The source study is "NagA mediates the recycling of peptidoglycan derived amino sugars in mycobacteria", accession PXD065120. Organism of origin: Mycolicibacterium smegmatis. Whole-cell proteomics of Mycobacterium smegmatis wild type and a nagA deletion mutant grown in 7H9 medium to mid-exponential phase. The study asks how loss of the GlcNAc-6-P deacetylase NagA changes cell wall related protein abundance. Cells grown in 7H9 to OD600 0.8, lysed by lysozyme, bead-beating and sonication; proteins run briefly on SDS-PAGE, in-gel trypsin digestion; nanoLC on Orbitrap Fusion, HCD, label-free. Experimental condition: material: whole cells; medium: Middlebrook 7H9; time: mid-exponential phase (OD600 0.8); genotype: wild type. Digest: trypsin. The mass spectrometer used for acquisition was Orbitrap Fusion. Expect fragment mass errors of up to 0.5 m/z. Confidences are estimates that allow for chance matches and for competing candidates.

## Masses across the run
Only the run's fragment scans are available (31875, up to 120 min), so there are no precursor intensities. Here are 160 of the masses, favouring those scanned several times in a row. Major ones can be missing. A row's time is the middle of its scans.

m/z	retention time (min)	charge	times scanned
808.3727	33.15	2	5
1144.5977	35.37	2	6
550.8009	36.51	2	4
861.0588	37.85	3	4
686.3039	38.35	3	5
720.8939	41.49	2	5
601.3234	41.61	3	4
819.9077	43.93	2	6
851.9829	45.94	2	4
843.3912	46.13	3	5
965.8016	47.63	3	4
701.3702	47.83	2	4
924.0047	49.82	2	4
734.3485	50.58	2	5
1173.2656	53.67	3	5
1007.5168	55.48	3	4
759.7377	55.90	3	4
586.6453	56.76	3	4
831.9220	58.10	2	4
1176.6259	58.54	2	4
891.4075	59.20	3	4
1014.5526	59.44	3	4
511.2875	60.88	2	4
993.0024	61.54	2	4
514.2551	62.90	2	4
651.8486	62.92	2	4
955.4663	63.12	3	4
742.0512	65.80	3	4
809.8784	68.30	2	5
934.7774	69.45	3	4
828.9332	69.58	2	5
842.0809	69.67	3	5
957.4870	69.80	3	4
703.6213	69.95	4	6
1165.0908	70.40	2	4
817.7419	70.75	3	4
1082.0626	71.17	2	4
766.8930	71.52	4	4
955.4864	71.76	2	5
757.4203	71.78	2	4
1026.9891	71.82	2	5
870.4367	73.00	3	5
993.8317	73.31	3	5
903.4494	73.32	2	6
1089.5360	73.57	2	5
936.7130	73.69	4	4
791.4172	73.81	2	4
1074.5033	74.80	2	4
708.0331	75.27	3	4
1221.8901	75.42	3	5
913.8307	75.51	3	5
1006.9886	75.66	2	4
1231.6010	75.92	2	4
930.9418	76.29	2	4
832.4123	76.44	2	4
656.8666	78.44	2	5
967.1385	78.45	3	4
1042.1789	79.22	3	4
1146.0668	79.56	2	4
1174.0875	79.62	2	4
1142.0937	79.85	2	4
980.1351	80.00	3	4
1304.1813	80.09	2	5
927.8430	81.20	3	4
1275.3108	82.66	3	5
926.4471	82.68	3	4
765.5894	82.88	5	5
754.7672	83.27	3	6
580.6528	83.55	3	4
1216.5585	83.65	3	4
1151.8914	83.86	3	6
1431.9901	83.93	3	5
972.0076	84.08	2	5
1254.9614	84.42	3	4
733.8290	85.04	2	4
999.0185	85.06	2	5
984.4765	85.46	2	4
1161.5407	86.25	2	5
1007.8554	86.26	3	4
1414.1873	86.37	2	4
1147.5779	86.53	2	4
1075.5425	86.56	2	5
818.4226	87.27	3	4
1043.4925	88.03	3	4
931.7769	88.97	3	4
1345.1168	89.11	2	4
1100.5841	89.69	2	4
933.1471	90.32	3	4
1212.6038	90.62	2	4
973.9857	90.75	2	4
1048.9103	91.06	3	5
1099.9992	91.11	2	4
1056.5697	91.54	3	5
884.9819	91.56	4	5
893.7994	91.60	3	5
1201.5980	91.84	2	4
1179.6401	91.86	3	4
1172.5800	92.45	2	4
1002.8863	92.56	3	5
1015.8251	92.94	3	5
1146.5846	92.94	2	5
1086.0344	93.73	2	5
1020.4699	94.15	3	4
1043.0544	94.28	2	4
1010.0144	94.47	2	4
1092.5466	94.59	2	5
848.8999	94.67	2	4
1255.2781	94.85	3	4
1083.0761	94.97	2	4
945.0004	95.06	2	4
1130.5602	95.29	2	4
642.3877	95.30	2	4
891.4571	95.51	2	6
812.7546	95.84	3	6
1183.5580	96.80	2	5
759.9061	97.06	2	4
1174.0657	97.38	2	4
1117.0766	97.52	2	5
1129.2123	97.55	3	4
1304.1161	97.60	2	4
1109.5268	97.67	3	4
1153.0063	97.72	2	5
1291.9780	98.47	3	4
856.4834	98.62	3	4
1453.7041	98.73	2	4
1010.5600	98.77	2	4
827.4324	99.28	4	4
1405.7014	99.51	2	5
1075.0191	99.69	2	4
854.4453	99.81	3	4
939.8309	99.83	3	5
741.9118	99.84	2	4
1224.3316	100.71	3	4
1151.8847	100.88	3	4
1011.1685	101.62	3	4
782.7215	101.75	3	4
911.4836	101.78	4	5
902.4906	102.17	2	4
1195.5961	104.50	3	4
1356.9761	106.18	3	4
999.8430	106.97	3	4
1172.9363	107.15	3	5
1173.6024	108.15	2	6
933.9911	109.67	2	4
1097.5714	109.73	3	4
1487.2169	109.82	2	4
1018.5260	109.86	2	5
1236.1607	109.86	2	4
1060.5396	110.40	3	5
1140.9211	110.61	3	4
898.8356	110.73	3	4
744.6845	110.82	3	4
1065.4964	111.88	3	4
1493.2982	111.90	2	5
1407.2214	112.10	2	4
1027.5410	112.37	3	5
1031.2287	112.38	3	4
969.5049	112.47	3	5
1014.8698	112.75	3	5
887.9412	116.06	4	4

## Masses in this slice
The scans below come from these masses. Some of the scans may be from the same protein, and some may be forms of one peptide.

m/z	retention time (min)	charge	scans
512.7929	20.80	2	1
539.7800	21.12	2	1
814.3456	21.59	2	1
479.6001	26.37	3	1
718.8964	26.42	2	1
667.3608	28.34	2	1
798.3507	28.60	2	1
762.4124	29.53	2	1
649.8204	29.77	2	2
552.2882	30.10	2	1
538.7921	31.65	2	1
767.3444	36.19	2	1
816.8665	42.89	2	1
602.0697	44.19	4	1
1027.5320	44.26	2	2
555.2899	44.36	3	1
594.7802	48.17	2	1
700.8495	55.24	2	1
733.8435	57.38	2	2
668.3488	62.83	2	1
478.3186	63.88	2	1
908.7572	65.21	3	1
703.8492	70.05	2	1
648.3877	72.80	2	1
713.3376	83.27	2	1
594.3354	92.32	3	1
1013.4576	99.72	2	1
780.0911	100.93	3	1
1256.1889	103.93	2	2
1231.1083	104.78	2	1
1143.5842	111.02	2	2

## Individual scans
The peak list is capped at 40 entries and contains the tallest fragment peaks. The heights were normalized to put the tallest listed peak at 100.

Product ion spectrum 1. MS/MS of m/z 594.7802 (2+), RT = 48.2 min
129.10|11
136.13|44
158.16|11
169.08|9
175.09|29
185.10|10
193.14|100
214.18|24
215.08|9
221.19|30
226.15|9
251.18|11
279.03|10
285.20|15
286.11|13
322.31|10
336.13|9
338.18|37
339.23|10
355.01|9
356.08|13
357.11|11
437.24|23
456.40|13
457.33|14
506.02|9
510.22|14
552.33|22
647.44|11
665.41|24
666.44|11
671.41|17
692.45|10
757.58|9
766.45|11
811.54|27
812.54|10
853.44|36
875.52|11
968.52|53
Annotation: 193.14 a2, 968.52 y8, 136.13 imm(Y), 853.44 y7, 221.19 b2, 175.09 y1, 665.41 y5, 437.24 y3, 552.33 y4, 766.45 y6, 666.44 y5 isotope, 158.16 y1-NH3, 336.13 b3
Peptide: GYDSTLDYVR, probability 99%
Source protein: FO synthase (MSMEG_5126, A0R2I4)

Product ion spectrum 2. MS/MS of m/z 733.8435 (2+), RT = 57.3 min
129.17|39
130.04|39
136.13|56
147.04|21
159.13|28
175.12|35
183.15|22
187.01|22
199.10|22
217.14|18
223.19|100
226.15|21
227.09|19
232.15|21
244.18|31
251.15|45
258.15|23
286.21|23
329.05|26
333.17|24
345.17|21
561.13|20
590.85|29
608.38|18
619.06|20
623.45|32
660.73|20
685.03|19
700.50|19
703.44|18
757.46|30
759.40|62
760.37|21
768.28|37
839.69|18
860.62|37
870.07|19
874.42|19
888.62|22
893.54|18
Annotation: 223.19 a2, 759.40 y6, 136.13 imm(Y), 251.15 b2, 129.17 y1-H2O, 860.62 y7, 159.13 imm(W), 333.17 y2, 147.04 y1, 760.37 y6 isotope
Peptide: SYAGDITPEEAWK, probability 90%
Source protein: Rhodanese domain protein (MSMEI_0752, I7FWY8)

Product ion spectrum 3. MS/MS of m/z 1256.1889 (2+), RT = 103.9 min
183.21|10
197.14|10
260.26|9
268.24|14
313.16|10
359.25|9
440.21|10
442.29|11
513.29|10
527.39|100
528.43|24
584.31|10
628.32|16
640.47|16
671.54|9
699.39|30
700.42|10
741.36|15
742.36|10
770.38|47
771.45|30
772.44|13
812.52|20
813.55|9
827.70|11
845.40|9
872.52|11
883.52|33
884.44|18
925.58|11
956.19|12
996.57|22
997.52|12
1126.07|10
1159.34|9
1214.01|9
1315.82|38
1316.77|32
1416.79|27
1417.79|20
Annotation: 527.39 y5, 770.38 b9, 1315.82 y12, 883.52 b10, 1316.77 y12 isotope, 699.39 b8, 771.45 b9 isotope, 1416.79 y13, 528.43 y5 isotope, 996.57 b11, 1417.79 y13 isotope, 812.52 y8, 884.44 b10 isotope, 628.32 b7, 640.47 y6, 997.52 b11 isotope, 442.29 b5, 700.42 b8 isotope, 513.29 b6, 197.14 b3-NH3, 313.16 b4, 260.26 y2, 813.55 y8 isotope, 359.25 y3
Peptide: AAAVEADAALLVTPEYNATIPAVLK, probability 99%
Source protein: NADPH-dependent FMN reductase (MSMEI_0987, I7FIU5)

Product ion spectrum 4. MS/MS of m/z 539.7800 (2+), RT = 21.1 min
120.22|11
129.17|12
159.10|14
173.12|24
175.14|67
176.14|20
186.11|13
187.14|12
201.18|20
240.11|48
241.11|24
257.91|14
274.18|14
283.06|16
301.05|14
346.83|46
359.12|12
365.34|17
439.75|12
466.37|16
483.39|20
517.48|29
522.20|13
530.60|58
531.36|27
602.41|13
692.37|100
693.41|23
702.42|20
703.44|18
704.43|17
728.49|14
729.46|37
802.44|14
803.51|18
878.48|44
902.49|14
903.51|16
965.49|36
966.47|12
Annotation: 692.37 y5, 175.14 y1, 530.60 precursor-H2O^2, 240.11 b3-H2O, 346.83 y5^2, 878.48 y7, 965.49 y8, 173.12 a2, 693.41 y5 isotope, 201.18 b2, 483.39 y8^2, 466.37 y3, 439.75 y7^2, 966.47 y8 isotope
Peptide: LSGEPEYKR, probability 99%
Source protein: Steroid C26-monooxygenase (MSMEG_6312, A0R5U2)

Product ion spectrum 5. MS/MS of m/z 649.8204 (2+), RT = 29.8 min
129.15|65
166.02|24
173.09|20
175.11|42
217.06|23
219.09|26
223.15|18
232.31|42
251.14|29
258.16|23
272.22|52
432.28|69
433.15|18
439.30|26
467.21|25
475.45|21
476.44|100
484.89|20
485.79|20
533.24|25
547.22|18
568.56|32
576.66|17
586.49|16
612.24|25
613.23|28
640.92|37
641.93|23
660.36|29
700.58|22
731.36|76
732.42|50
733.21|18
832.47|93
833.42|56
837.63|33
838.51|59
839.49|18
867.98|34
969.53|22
Annotation: 832.47 y8, 731.36 y7, 432.28 y4, 833.42 y8 isotope, 232.31 y2, 175.11 y1, 640.92 precursor-H2O^2, 660.36 y6, 439.30 a4, 467.21 b4, 217.06 b2, 969.53 y9, 547.22 y5, 433.15 y4 isotope
Peptide: TDLHTAIDAEGR, probability 99%
Source protein: FO synthase (MSMEG_5126, A0R2I4)

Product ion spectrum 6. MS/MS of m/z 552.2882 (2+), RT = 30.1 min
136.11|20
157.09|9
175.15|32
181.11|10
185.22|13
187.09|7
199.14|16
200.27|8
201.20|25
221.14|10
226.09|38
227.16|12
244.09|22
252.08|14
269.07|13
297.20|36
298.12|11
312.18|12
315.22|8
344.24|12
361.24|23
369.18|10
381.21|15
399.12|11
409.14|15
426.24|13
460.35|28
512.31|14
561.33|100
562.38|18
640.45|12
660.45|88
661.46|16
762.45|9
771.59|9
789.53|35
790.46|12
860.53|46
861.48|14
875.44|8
Annotation: 561.33 y5, 660.45 y6, 860.53 y8, 226.09 b2-H2O, 297.20 b3-H2O, 789.53 y7, 175.15 y1, 460.35 y4, 361.24 y3, 244.09 b2, 562.38 y5 isotope, 661.46 y6 isotope, 861.48 y8 isotope, 426.24 b4-H2O, 790.46 y7 isotope, 344.24 y3-NH3, 157.09 y1-H2O, 315.22 b3
Peptide: ENAEVTVSVR, probability 99%
Source protein: NADPH-dependent FMN reductase (MSMEI_0987, I7FIU5)

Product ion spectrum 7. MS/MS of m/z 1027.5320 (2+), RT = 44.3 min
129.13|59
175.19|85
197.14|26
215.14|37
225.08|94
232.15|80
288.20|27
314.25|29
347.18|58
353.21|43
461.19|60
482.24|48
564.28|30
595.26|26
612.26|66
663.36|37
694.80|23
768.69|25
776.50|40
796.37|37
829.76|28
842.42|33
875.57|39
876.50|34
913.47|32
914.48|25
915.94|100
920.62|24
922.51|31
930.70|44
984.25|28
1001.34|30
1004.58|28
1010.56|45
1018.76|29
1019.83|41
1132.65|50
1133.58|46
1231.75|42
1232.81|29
Annotation: 225.08 b2, 175.19 y1, 612.26 b5-NH3, 1132.65 y9, 482.24 b4, 353.21 b3, 1231.75 y10, 776.50 y6, 875.57 y7, 663.36 y5, 922.51 b8, 564.28 y4, 1018.76 precursor-H2O^2, 1232.81 y10 isotope, 984.25 y16^2, 1004.58 y8, 197.14 a2
Peptide: SHKEFGHVQEVIVQNFR, probability 99%
Source protein: FO synthase (MSMEG_5126, A0R2I4)

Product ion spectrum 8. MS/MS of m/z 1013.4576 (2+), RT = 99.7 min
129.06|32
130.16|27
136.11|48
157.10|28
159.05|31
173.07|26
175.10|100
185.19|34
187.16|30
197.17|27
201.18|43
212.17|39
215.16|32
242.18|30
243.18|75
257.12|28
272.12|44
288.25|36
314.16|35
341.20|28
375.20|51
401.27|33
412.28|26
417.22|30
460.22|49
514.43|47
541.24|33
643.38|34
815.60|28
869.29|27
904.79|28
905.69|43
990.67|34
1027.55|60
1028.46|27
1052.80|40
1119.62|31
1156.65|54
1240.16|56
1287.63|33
Annotation: 175.10 y1, 1027.55 y9, 1156.65 y10, 460.22 y4, 136.11 imm(Y), 514.43 y9^2, 1287.63 y11, 417.22 a5, 815.60 y7, 157.10 y1-H2O, 257.12 b3, 1028.46 y9 isotope
Peptide: AQGMGMYMEPDEILDVAR, probability 90%
Source protein: FO synthase (MSMEG_5126, A0R2I4)

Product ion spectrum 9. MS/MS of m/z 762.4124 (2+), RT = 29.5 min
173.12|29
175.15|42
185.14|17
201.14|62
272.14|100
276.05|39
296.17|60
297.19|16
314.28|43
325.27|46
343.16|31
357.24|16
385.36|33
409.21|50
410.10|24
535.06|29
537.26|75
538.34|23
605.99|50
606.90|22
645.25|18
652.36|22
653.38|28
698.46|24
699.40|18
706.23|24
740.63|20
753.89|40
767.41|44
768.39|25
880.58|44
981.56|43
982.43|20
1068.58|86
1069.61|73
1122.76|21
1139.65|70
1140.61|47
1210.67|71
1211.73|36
Annotation: 272.14 y2, 1068.58 y9, 537.26 y4, 1069.61 y9 isotope, 1210.67 y11, 1139.65 y10, 201.14 b2, 296.17 b3-H2O, 409.21 y3, 605.99 y11^2, 1140.61 y10 isotope, 767.41 y6, 880.58 y7, 314.28 b3, 981.56 y8, 175.15 y1, 753.89 precursor-H2O^2, 1211.73 y11 isotope, 385.36 b4, 173.12 a2, 535.06 y9^2, 653.38 y12-H2O^2, 768.39 y6 isotope, 706.23 y13^2, 538.34 y4 isotope, 652.36 y5, 982.43 y8 isotope, 357.24 a4
Peptide: LSIAASTLDDKHPR, probability 99%
Source protein: NADPH-dependent FMN reductase (MSMEI_0987, I7FIU5)

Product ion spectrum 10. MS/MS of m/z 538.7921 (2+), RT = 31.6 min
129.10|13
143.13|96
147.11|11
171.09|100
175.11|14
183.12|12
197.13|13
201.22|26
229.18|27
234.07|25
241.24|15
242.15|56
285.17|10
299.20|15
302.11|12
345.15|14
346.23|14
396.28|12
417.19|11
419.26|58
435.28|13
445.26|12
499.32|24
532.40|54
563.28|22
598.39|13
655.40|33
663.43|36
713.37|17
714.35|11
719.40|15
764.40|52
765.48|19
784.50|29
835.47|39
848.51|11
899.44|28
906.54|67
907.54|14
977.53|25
Annotation: 171.09 b2, 143.13 a2, 906.54 y9, 419.26 y4, 242.15 b3, 532.40 y5, 764.40 y7, 835.47 y8, 663.43 y6, 234.07 y2, 977.53 y10, 765.48 y7 isotope, 345.15 y3-NH3, 907.54 y9 isotope, 129.10 y1-H2O, 396.28 b5-H2O, 147.11 y1, 285.17 a4
Peptide: VAAATMLGQSK, probability 99%
Source protein: L-glutamate gamma-semialdehyde dehydrogenase (rocA, I7GET1)

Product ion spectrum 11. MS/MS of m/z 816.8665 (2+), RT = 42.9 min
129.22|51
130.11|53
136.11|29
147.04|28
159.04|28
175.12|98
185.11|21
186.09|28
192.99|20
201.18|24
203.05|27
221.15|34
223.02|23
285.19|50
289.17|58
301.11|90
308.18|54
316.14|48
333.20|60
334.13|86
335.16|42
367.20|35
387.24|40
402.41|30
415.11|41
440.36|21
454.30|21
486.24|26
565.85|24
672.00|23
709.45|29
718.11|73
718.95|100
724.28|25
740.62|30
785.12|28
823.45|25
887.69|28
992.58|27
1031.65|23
Annotation: -
Peptide: none found

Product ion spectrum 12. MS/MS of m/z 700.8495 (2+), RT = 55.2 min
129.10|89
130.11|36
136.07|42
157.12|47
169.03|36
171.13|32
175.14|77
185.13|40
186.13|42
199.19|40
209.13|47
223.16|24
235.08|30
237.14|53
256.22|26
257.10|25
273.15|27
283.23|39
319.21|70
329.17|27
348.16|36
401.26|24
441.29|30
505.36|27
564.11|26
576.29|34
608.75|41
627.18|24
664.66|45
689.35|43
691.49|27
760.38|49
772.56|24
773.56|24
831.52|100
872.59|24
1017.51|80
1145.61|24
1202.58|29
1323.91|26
Annotation: 831.52 y9, 1017.51 y10, 175.14 y1, 319.21 y3, 760.38 y8, 157.12 y1-H2O, 689.35 y7, 199.19 b2, 576.29 y6, 171.13 a2, 1202.58 y12, 505.36 y5, 256.22 b3, 1145.61 y11
Peptide: TPGQWAALAADGSR, probability 99%
Source protein: Steroid C26-monooxygenase (MSMEG_6312, A0R5U2)

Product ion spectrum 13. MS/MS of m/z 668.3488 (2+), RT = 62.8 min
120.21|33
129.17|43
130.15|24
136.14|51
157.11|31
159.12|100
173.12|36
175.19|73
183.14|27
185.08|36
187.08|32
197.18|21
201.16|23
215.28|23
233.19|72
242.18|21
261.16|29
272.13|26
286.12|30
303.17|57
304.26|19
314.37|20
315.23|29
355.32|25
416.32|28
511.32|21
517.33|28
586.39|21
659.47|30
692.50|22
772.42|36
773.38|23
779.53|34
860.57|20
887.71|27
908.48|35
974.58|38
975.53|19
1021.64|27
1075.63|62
Annotation: 175.19 y1, 233.19 a2, 1075.63 y9, 303.17 y2, 974.58 y8, 772.42 y6, 157.11 y1-H2O, 261.16 b2, 416.32 y3, 887.71 y7, 975.53 y8 isotope
Peptide: FLTSDLNELQR, probability 99%
Source protein: Spfh domain/band 7 family protein, putative (MSMEG_1517, A0QSL1)

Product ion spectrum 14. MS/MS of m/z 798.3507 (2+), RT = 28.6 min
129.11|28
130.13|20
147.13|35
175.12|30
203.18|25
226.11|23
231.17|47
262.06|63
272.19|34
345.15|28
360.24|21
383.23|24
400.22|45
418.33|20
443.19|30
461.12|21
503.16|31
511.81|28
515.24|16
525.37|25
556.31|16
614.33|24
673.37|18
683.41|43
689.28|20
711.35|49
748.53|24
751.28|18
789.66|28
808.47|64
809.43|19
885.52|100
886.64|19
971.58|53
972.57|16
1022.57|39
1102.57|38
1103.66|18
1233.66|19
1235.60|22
Annotation: 808.47 y7, 262.06 b3, 971.58 y8, 711.35 y12^2 or b13^2, 400.22 y3, 1102.57 y9, 147.13 a2, 272.19 y2, 175.12 y1 or b2, 345.15 b4-H2O, 789.66 precursor-H2O^2, 614.33 y5, 383.23 y3-NH3, 809.43 y7 isotope, 1233.66 y10, 751.28 y6, 1103.66 y9 isotope, 515.24 y4, 972.57 y8 isotope
Peptide: SSSTMMYGHVDQPR, probability 99%
Source protein: FO synthase (MSMEG_5126, A0R2I4)

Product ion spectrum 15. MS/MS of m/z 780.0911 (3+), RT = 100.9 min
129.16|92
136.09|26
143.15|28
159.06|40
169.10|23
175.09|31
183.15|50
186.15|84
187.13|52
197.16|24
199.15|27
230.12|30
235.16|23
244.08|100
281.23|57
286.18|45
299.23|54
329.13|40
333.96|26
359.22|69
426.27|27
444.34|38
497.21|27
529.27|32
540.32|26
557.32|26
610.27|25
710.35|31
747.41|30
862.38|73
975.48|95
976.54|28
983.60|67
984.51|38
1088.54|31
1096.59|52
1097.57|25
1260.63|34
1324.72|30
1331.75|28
Annotation: 186.15 b2, 983.60 y9, 281.23 b3-H2O, 299.23 b3, 1096.59 y10, 159.06 imm(W), 444.34 y4, 984.51 y9 isotope, 710.35 y6, 175.09 y1, 1324.72 y12, 497.21 b5, 426.27 y4-H2O, 1097.57 y10 isotope, 169.10 b2-NH3
Peptide: GKLPTSMWIEVITTAHEVGLR, probability 90%
Source protein: FO synthase (MSMEG_5126, A0R2I4)

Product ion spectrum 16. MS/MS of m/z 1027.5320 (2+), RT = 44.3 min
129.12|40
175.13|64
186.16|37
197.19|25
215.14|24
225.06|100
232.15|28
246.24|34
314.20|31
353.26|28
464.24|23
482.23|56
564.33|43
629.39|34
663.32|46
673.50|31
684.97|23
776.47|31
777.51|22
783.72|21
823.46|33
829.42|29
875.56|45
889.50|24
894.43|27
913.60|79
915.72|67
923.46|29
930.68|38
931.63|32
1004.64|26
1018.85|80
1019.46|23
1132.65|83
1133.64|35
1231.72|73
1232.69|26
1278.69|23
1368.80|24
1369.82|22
The same precursor as scan 7 and at about the same time. The peaks in common include that scan's y1, y4, y5, y6, y7, y8, y9 and y10.
Annotation: 225.06 b2, 1132.65 y9, 1018.85 precursor-H2O^2, 1231.72 y10, 915.72 y15^2, 175.13 y1, 482.23 b4, 663.32 y5, 875.56 y7, 564.33 y4, 1133.64 y9 isotope, 629.39 b5, 823.46 b7, 776.47 y6, 353.26 b3, 894.43 a8, 1232.69 y10 isotope, 1004.64 y8, 197.19 a2, 1368.80 y11, 464.24 b4-H2O, 1019.46 precursor-NH3^2, 684.97 y11^2, 1278.69 b11, 1369.82 y11 isotope
Peptide: SHKEFGHVQEVIVQNFR, probability 99%
Source protein: FO synthase (MSMEG_5126, A0R2I4)

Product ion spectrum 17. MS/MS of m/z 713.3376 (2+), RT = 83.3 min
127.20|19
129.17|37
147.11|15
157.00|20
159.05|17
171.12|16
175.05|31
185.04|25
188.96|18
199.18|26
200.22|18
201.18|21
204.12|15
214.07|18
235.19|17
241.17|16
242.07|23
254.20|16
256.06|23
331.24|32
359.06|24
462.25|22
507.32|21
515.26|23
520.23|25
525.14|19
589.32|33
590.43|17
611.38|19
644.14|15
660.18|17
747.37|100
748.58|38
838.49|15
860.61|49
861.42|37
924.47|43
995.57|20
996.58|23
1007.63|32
Annotation: 747.37 y7, 860.61 y8, 589.32 y5, 1007.63 y9, 175.05 y1, 359.06 y3, 157.00 y1-H2O, 188.96 b2, 590.43 y5 isotope, 660.18 y6, 171.12 b2-H2O
Peptide: MGDDFLSATEALR, probability 99%
Source protein: L-glutamate gamma-semialdehyde dehydrogenase (rocA, I7GET1)

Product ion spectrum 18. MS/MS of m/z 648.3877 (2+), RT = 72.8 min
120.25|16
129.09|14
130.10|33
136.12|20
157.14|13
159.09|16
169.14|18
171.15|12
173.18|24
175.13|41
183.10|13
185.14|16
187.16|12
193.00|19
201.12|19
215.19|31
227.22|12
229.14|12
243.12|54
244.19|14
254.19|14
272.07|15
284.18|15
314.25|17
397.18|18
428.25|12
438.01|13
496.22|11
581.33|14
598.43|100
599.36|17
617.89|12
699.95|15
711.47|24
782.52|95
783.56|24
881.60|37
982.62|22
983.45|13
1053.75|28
Annotation: 598.43 y6, 782.52 y8, 243.12 b2, 175.13 y1, 881.60 y9, 215.19 a2, 1053.75 y11, 711.47 y7, 783.56 y8 isotope, 982.62 y10, 397.18 b4-H2O, 314.25 b3, 599.36 y6 isotope, 581.33 y6-NH3, 157.14 y1-H2O, 983.45 y10 isotope, 229.14 y2-NH3, 496.22 b5-H2O
Peptide: LEATVALPALAAR, probability 99%
Source protein: Steroid C26-monooxygenase (MSMEG_6312, A0R5U2)

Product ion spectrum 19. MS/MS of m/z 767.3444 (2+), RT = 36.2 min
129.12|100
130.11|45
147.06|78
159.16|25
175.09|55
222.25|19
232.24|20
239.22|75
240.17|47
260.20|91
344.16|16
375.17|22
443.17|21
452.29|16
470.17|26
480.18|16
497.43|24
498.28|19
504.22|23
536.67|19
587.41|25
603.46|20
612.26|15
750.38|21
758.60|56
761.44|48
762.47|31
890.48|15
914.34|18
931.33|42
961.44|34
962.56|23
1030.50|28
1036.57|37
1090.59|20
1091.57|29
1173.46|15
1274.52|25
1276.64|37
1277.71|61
Annotation: 129.12 y1-H2O, 260.20 y2, 147.06 y1, 758.60 precursor-H2O^2, 175.09 a2, 931.33 b9, 1036.57 y9, 1030.50 b10, 470.17 a5, 587.41 y10^2, 1274.52 b12 or y11, 504.22 y4, 375.17 y3, 750.38 y6, 603.46 y5, 914.34 b9-NH3, 480.18 b5-H2O, 612.26 b6, 1173.46 y10
Peptide: SDGTHNDGFVEDLK, probability 99%
Source protein: Rhodanese domain protein (MSMEI_0752, I7FWY8)

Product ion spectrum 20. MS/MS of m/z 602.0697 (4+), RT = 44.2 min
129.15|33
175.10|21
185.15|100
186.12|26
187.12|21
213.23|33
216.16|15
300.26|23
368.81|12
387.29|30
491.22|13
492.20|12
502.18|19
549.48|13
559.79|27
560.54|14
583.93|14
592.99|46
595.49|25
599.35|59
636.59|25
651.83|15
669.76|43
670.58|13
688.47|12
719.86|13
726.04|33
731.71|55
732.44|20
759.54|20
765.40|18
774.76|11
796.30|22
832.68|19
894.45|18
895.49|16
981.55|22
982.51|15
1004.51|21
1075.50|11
Annotation: 185.15 a2, 599.35 y5, 731.71 y21^3, 669.76 y19^3, 213.23 b2, 387.29 y3, 559.79 y10^2, 595.49 y11^2, 300.26 y5^2, 981.55 y9, 1004.51 b10, 175.10 y1, 832.68 y15^2, 502.18 y4, 894.45 y8, 651.83 y12^2, 982.51 y9 isotope, 491.22 y9^2, 368.81 y6^2, 774.76 y14^2
Peptide: LVGETGGKDFVLAHSSAHPDVLR, probability 99%
Source protein: L-glutamate gamma-semialdehyde dehydrogenase (rocA, I7GET1)

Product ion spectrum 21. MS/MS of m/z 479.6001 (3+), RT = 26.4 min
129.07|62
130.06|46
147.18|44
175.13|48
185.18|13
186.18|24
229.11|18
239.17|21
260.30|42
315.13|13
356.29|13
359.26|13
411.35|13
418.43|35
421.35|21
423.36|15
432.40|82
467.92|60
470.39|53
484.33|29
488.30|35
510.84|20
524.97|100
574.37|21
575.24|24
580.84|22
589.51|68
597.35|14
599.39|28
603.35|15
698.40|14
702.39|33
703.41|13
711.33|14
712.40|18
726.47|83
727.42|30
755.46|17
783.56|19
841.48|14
Annotation: 524.97 b9^2, 726.47 b6, 432.40 b7^2, 589.51 b10^2, 129.07 y1-H2O, 467.92 b8^2, 147.18 y1, 260.30 y2, 727.42 b6 isotope, 484.33 b4, 574.37 y5, 423.36 b7-H2O^2, 711.33 y6, 597.35 b5, 185.18 a2 or b3^2, 356.29 y6^2
Peptide: VIRDIEHANELK, probability 99%
Source protein: Large ribosomal subunit protein bL9 (rplI, A0R7F6)

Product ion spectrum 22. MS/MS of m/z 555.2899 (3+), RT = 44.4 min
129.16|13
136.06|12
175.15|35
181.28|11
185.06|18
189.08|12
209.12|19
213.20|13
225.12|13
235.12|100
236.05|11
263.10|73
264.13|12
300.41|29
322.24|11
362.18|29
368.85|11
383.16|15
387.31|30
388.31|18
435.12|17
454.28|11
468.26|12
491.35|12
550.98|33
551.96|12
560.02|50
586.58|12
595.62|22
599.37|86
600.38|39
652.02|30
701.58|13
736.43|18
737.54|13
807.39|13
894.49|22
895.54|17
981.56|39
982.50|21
Relative to scan 20, the neutral mass is about 741.40 Da lighter. Recurring here: scan 20's y5^2, y6^2, y8, y9, y9^2, y10^2, y11^2 and y12^2. Moved by the same mass: scan 20's b10 to 263.10 (b2 here).
Annotation: 235.12 a2, 599.37 y5, 263.10 b2, 560.02 y10^2, 981.56 y9, 600.38 y5 isotope, 175.15 y1, 550.98 y10-H2O^2, 387.31 y3, 652.02 y12^2, 362.18 b3, 300.41 y5^2, 595.62 y11^2, 894.49 y8, 982.50 y9 isotope, 736.43 y6, 435.12 y12^3, 807.39 y7, 701.58 y13^2, 491.35 y9^2, 468.26 y13^3, 368.85 y6^2
Peptide: DFVLAHSSAHPDVLR, probability 99%
Source protein: L-glutamate gamma-semialdehyde dehydrogenase (rocA, I7GET1)

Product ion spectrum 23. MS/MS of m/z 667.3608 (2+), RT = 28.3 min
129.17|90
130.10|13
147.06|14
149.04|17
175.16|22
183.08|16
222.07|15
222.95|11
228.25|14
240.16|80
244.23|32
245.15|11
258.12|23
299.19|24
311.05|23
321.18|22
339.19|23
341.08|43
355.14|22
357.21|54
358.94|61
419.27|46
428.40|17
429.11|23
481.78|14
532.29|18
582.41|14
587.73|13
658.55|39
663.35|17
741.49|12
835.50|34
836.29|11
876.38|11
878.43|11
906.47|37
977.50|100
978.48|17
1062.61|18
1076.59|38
Relative to scan 10, the neutral mass is about 257.14 Da heavier. Shared peaks include that scan's y1, y4, y5, y6, y8, y9 and y10. Shifted by that mass: scan 10's b2 to 428.40 (b4 here).
Annotation: 977.50 y10, 129.17 y1-H2O, 240.16 b2-H2O, 357.21 b3, 419.27 y4, 658.55 precursor-H2O^2, 1076.59 y11, 906.47 y9, 835.50 y8, 339.19 b3-H2O, 258.12 b2, 532.29 y5, 663.35 y6, 978.48 y10 isotope, 428.40 b4, 147.06 y1
Peptide: EKVAAATMLGQSK, probability 98%
Source protein: L-glutamate gamma-semialdehyde dehydrogenase (rocA, I7GET1)

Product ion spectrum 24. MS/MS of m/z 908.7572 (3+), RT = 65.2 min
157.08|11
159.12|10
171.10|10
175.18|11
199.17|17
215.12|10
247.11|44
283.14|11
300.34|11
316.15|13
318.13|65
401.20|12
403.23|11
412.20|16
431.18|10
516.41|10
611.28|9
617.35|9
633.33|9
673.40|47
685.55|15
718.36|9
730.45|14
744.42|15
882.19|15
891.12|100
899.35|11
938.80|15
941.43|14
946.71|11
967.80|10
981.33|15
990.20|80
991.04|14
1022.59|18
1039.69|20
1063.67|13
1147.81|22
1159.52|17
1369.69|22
Annotation: 891.12 y16^2, 990.20 y18^2, 318.13 b3, 673.40 y6, 247.11 b2, 1369.69 y12, 1147.81 y21^2, 1039.69 y19^2, 1022.59 y9, 1159.52 y10, 744.42 y7, 685.55 y12^2, 882.19 y16-H2O^2, 941.43 y17^2, 403.23 a4, 175.18 y1, 157.08 y1-H2O, 431.18 b4
Peptide: MDAITDVPTPANEPIHDYAPGSQER, probability 99%
Source protein: L-glutamate gamma-semialdehyde dehydrogenase (rocA, I7GET1)

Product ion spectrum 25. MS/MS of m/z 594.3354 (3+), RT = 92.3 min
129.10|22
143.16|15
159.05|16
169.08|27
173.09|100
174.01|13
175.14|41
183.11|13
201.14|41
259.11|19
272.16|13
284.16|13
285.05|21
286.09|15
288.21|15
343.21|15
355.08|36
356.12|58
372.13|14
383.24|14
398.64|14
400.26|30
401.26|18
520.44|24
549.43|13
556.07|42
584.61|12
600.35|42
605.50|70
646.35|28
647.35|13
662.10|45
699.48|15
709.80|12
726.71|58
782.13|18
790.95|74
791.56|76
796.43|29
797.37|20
Annotation: 173.09 a2, 790.95 y15^2, 605.50 y12^2, 726.71 y14^2, 662.10 y13^2, 556.07 y11^2, 175.14 y1, 201.14 b2, 520.44 y10^2, 782.13 y15-H2O^2, 343.21 y3, 183.11 b2-H2O
Peptide: TVEELVAIAEGIGRPAR, probability 99%
Source protein: FO synthase (MSMEG_5126, A0R2I4)

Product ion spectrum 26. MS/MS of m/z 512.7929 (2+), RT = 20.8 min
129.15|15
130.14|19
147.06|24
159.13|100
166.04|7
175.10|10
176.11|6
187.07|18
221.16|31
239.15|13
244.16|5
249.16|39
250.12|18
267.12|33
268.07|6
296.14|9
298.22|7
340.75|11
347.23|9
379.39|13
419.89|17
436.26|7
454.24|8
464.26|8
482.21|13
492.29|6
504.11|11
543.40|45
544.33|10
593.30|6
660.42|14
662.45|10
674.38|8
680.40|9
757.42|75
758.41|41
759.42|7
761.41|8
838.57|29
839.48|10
Annotation: 159.13 a2, 543.40 y5, 838.57 y8, 147.06 y1, 130.14 y1-NH3, 187.07 b2, 419.89 y8^2, 129.15 y1-H2O, 660.42 b7-H2O, 482.21 b5, 504.11 precursor-H2O^2, 340.75 y6^2, 839.48 y8 isotope, 662.45 y6-H2O, 544.33 y5 isotope, 680.40 y6, 347.23 y3, 464.26 b5-H2O, 454.24 a5, 761.41 b8-H2O, 244.16 b3
Peptide: SVGTHPVTVK, probability 99%
Source protein: Large ribosomal subunit protein bL9 (rplI, A0R7F6)

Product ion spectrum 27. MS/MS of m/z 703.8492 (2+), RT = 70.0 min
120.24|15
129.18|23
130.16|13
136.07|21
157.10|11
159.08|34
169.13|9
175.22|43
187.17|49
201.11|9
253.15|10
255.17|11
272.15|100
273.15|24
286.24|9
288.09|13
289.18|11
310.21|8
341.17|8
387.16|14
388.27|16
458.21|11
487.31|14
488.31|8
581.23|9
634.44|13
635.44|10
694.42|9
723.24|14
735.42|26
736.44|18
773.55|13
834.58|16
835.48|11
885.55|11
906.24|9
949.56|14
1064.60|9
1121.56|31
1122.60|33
Annotation: 272.15 y2-NH3, 187.17 b2, 175.22 y1, 159.08 a2, 1121.56 y10, 735.42 y6, 388.27 y3, 834.58 y7, 120.24 imm(F), 949.56 y8, 487.31 y4, 634.44 y5, 458.21 b5, 157.10 y1-H2O, 835.48 y7 isotope, 289.18 y2, 286.24 b3, 1064.60 y9, 169.13 b2-H2O
Peptide: DAVGDDVTFVVNR, probability 99%
Source protein: FO synthase (MSMEG_5126, A0R2I4)

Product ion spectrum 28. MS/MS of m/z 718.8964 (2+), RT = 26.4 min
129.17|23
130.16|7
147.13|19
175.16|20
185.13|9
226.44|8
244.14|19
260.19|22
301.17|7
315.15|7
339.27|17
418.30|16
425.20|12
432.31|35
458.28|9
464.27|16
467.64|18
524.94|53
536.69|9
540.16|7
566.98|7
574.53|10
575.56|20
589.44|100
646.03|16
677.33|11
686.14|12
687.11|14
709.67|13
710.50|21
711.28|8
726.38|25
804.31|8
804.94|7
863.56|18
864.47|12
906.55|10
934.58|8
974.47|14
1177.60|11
Same neutral mass as scan 21, in a different charge state and at about the same time. Recurring here: scan 21's b6, b7^2, b9^2, b10^2, y1 and y2.
Annotation: 589.44 b10^2, 524.94 b9^2, 432.31 b7^2, 726.38 b6, 129.17 y1-H2O, 260.19 y2, 147.13 y1, 863.56 b7, 646.03 b11^2, 864.47 b7 isotope, 1177.60 b10, 906.55 a8, 185.13 a2, 934.58 b8
Peptide: VIRDIEHANELK, probability 99%
Source protein: Large ribosomal subunit protein bL9 (rplI, A0R7F6)

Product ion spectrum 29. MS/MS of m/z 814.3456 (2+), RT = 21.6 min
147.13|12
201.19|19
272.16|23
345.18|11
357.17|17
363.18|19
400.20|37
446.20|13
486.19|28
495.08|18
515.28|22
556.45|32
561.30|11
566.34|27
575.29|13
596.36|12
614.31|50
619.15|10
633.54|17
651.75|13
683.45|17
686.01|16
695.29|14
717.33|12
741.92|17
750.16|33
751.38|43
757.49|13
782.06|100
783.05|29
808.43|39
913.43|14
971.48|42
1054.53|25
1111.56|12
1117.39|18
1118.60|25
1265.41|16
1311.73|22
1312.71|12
Against scan 14, this peptide measures about 31.99 Da heavier. Shared peaks include scan 14's y2, y3, y4, y5, y6, y7 and y8. Shifted by that mass: scan 14's y10 to 1265.41.
Annotation: 614.31 y5, 751.38 y6, 971.48 y8, 808.43 y7, 400.20 y3, 486.19 y8^2, 1118.60 y9, 272.16 y2, 515.28 y4, 363.18 b4, 633.54 y10^2, 1265.41 y10, 147.13 a2, 596.36 y5-H2O, 345.18 b4-H2O
Peptide: SSSTM[Oxidation]M[Oxidation]YGHVDQPR, probability 99%
Source protein: FO synthase (MSMEG_5126, A0R2I4)

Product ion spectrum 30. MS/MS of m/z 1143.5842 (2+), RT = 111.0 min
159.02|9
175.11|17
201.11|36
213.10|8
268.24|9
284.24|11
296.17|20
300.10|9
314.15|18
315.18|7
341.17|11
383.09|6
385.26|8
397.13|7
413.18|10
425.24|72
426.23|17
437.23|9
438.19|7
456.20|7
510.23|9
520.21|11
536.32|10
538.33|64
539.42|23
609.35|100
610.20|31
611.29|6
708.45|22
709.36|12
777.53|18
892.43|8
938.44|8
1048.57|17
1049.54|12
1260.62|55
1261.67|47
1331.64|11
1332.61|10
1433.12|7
Annotation: 609.35 b6-NH3, 425.24 b4-NH3, 538.33 b5-NH3, 1260.62 y11, 1261.67 y11 isotope, 610.20 b6-NH3 isotope, 539.42 b5-NH3 isotope, 708.45 b7-NH3, 296.17 b3-NH3, 777.53 y6, 426.23 b4-NH3 isotope, 175.11 y1, 1048.57 y9, 709.36 b7-NH3 isotope, 1049.54 y9 isotope, 1331.64 y12, 536.32 y4, 1332.61 y12 isotope, 437.23 y3, 938.44 b9-NH3, 892.43 y7
Peptide: QLAELAVETAPDGVDLQVFDR, probability 90%
Source protein: NADPH-dependent FMN reductase (MSMEI_0987, I7FIU5)

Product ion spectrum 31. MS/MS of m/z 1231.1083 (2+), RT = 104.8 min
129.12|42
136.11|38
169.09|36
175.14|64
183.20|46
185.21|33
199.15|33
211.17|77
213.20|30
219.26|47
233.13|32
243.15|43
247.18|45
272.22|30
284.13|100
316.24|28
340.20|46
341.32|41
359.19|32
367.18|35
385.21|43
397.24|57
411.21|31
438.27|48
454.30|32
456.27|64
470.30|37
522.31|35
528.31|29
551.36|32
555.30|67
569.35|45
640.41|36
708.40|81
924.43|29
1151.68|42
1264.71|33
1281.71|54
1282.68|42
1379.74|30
Annotation: 708.40 y6, 211.17 b2, 175.14 y1, 397.24 b4, 183.20 a2, 569.35 b6, 1151.68 y10, 470.30 a5, 640.41 a7, 522.31 y4, 1264.71 y11, 551.36 b6-H2O, 1379.74 y12, 924.43 y8
Peptide: LPADTAVDAEVDLLNTDGEFSLR, probability 90%
Source protein: Uncharacterized protein (MSMEG_0447, A0QPM2)

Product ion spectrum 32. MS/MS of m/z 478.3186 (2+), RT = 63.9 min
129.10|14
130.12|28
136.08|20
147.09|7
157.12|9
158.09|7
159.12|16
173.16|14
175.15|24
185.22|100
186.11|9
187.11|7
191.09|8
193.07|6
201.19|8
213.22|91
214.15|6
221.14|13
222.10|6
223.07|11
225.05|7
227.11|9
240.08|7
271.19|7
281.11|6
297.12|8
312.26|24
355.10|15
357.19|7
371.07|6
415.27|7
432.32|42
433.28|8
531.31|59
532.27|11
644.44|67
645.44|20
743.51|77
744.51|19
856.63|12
Annotation: 185.22 a2, 213.22 b2, 743.51 y7, 644.44 y6, 531.31 y5, 432.32 y4, 312.26 b3, 175.15 y1, 645.44 y6 isotope, 744.51 y7 isotope, 856.63 y8, 532.27 y5 isotope, 157.12 y1-H2O, 433.28 y4 isotope, 271.19 y2-NH3, 415.27 y4-NH3, 357.19 y3-H2O
Peptide: VLVLVGSLR, probability 99%
Source protein: NADPH-dependent FMN reductase (MSMEI_0987, I7FIU5)

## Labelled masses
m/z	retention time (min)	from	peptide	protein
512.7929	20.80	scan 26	SVGTHPVTVK	rplI
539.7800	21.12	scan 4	LSGEPEYKR	Steroid C26-monooxygenase (A0R5U2)
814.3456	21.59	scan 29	SSSTM[Oxidation]M[Oxidation]YGHVDQPR	FO synthase (A0R2I4)
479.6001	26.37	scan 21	VIRDIEHANELK	rplI
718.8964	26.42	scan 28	VIRDIEHANELK	rplI
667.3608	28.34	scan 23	EKVAAATMLGQSK	rocA
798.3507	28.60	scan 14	SSSTMMYGHVDQPR	FO synthase (A0R2I4)
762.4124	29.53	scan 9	LSIAASTLDDKHPR	NADPH-dependent FMN reductase (I7FIU5)
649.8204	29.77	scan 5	TDLHTAIDAEGR	FO synthase (A0R2I4)
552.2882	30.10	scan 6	ENAEVTVSVR	NADPH-dependent FMN reductase (I7FIU5)
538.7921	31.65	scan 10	VAAATMLGQSK	rocA
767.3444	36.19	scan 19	SDGTHNDGFVEDLK	Rhodanese domain protein (I7FWY8)
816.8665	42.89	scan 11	no label	-
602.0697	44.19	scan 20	LVGETGGKDFVLAHSSAHPDVLR	rocA
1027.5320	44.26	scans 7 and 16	SHKEFGHVQEVIVQNFR	FO synthase (A0R2I4)
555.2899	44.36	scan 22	DFVLAHSSAHPDVLR	rocA
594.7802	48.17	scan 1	GYDSTLDYVR	FO synthase (A0R2I4)
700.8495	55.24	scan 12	TPGQWAALAADGSR	Steroid C26-monooxygenase (A0R5U2)
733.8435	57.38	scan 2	SYAGDITPEEAWK	Rhodanese domain protein (I7FWY8)
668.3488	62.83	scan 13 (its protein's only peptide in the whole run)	FLTSDLNELQR	Spfh domain/band 7 family protein, putative (A0QSL1) (rests on one peptide)
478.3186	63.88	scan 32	VLVLVGSLR	NADPH-dependent FMN reductase (I7FIU5)
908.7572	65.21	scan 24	MDAITDVPTPANEPIHDYAPGSQER	rocA
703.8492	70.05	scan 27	DAVGDDVTFVVNR	FO synthase (A0R2I4)
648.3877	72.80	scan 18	LEATVALPALAAR	Steroid C26-monooxygenase (A0R5U2)
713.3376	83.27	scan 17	MGDDFLSATEALR	rocA
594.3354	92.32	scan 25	TVEELVAIAEGIGRPAR	FO synthase (A0R2I4)
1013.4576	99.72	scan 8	AQGMGMYMEPDEILDVAR	FO synthase (A0R2I4)
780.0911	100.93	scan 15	GKLPTSMWIEVITTAHEVGLR	FO synthase (A0R2I4)
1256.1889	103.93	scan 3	AAAVEADAALLVTPEYNATIPAVLK	NADPH-dependent FMN reductase (I7FIU5)
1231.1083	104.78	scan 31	LPADTAVDAEVDLLNTDGEFSLR	Uncharacterized protein (A0QPM2)
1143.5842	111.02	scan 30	QLAELAVETAPDGVDLQVFDR	NADPH-dependent FMN reductase (I7FIU5)

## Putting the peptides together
- Scans 1, 5, 7, 8, 14, 15, 16, 25, 27 and 29: 8 peptides of FO synthase (MSMEG_5126, A0R2I4). These scans cover residues 133-150, 183-192, 297-313, 465-476, 556-568, 701-735 and 847-863 of its 874 residues.
- Scans 2 and 19: 2 peptides of Rhodanese domain protein (MSMEI_0752, I7FWY8). These scans cover residues 2-14 and 56-69 of its 136 residues.
- Scans 3, 6, 9, 30 and 32: 5 peptides of NADPH-dependent FMN reductase (MSMEI_0987, I7FIU5). These scans cover residues 6-14, 21-41, 66-90 and 146-169 of its 187 residues.
- Scans 4, 12 and 18: 3 peptides of Steroid C26-monooxygenase (MSMEG_6312, A0R5U2). These scans cover residues 275-288, 374-386 and 392-400 of its 414 residues.
- Scans 10, 17, 20, 22, 23 and 24: 6 peptides of L-glutamate gamma-semialdehyde dehydrogenase (rocA, I7GET1). These scans cover residues 1-25, 120-132, 290-312 and 343-355 of its 542 residues.
- Scans 21, 26 and 28: 2 peptides of Large ribosomal subunit protein bL9 (rplI, A0R7F6). These scans cover residues 58-69 and 126-135 of its 151 residues.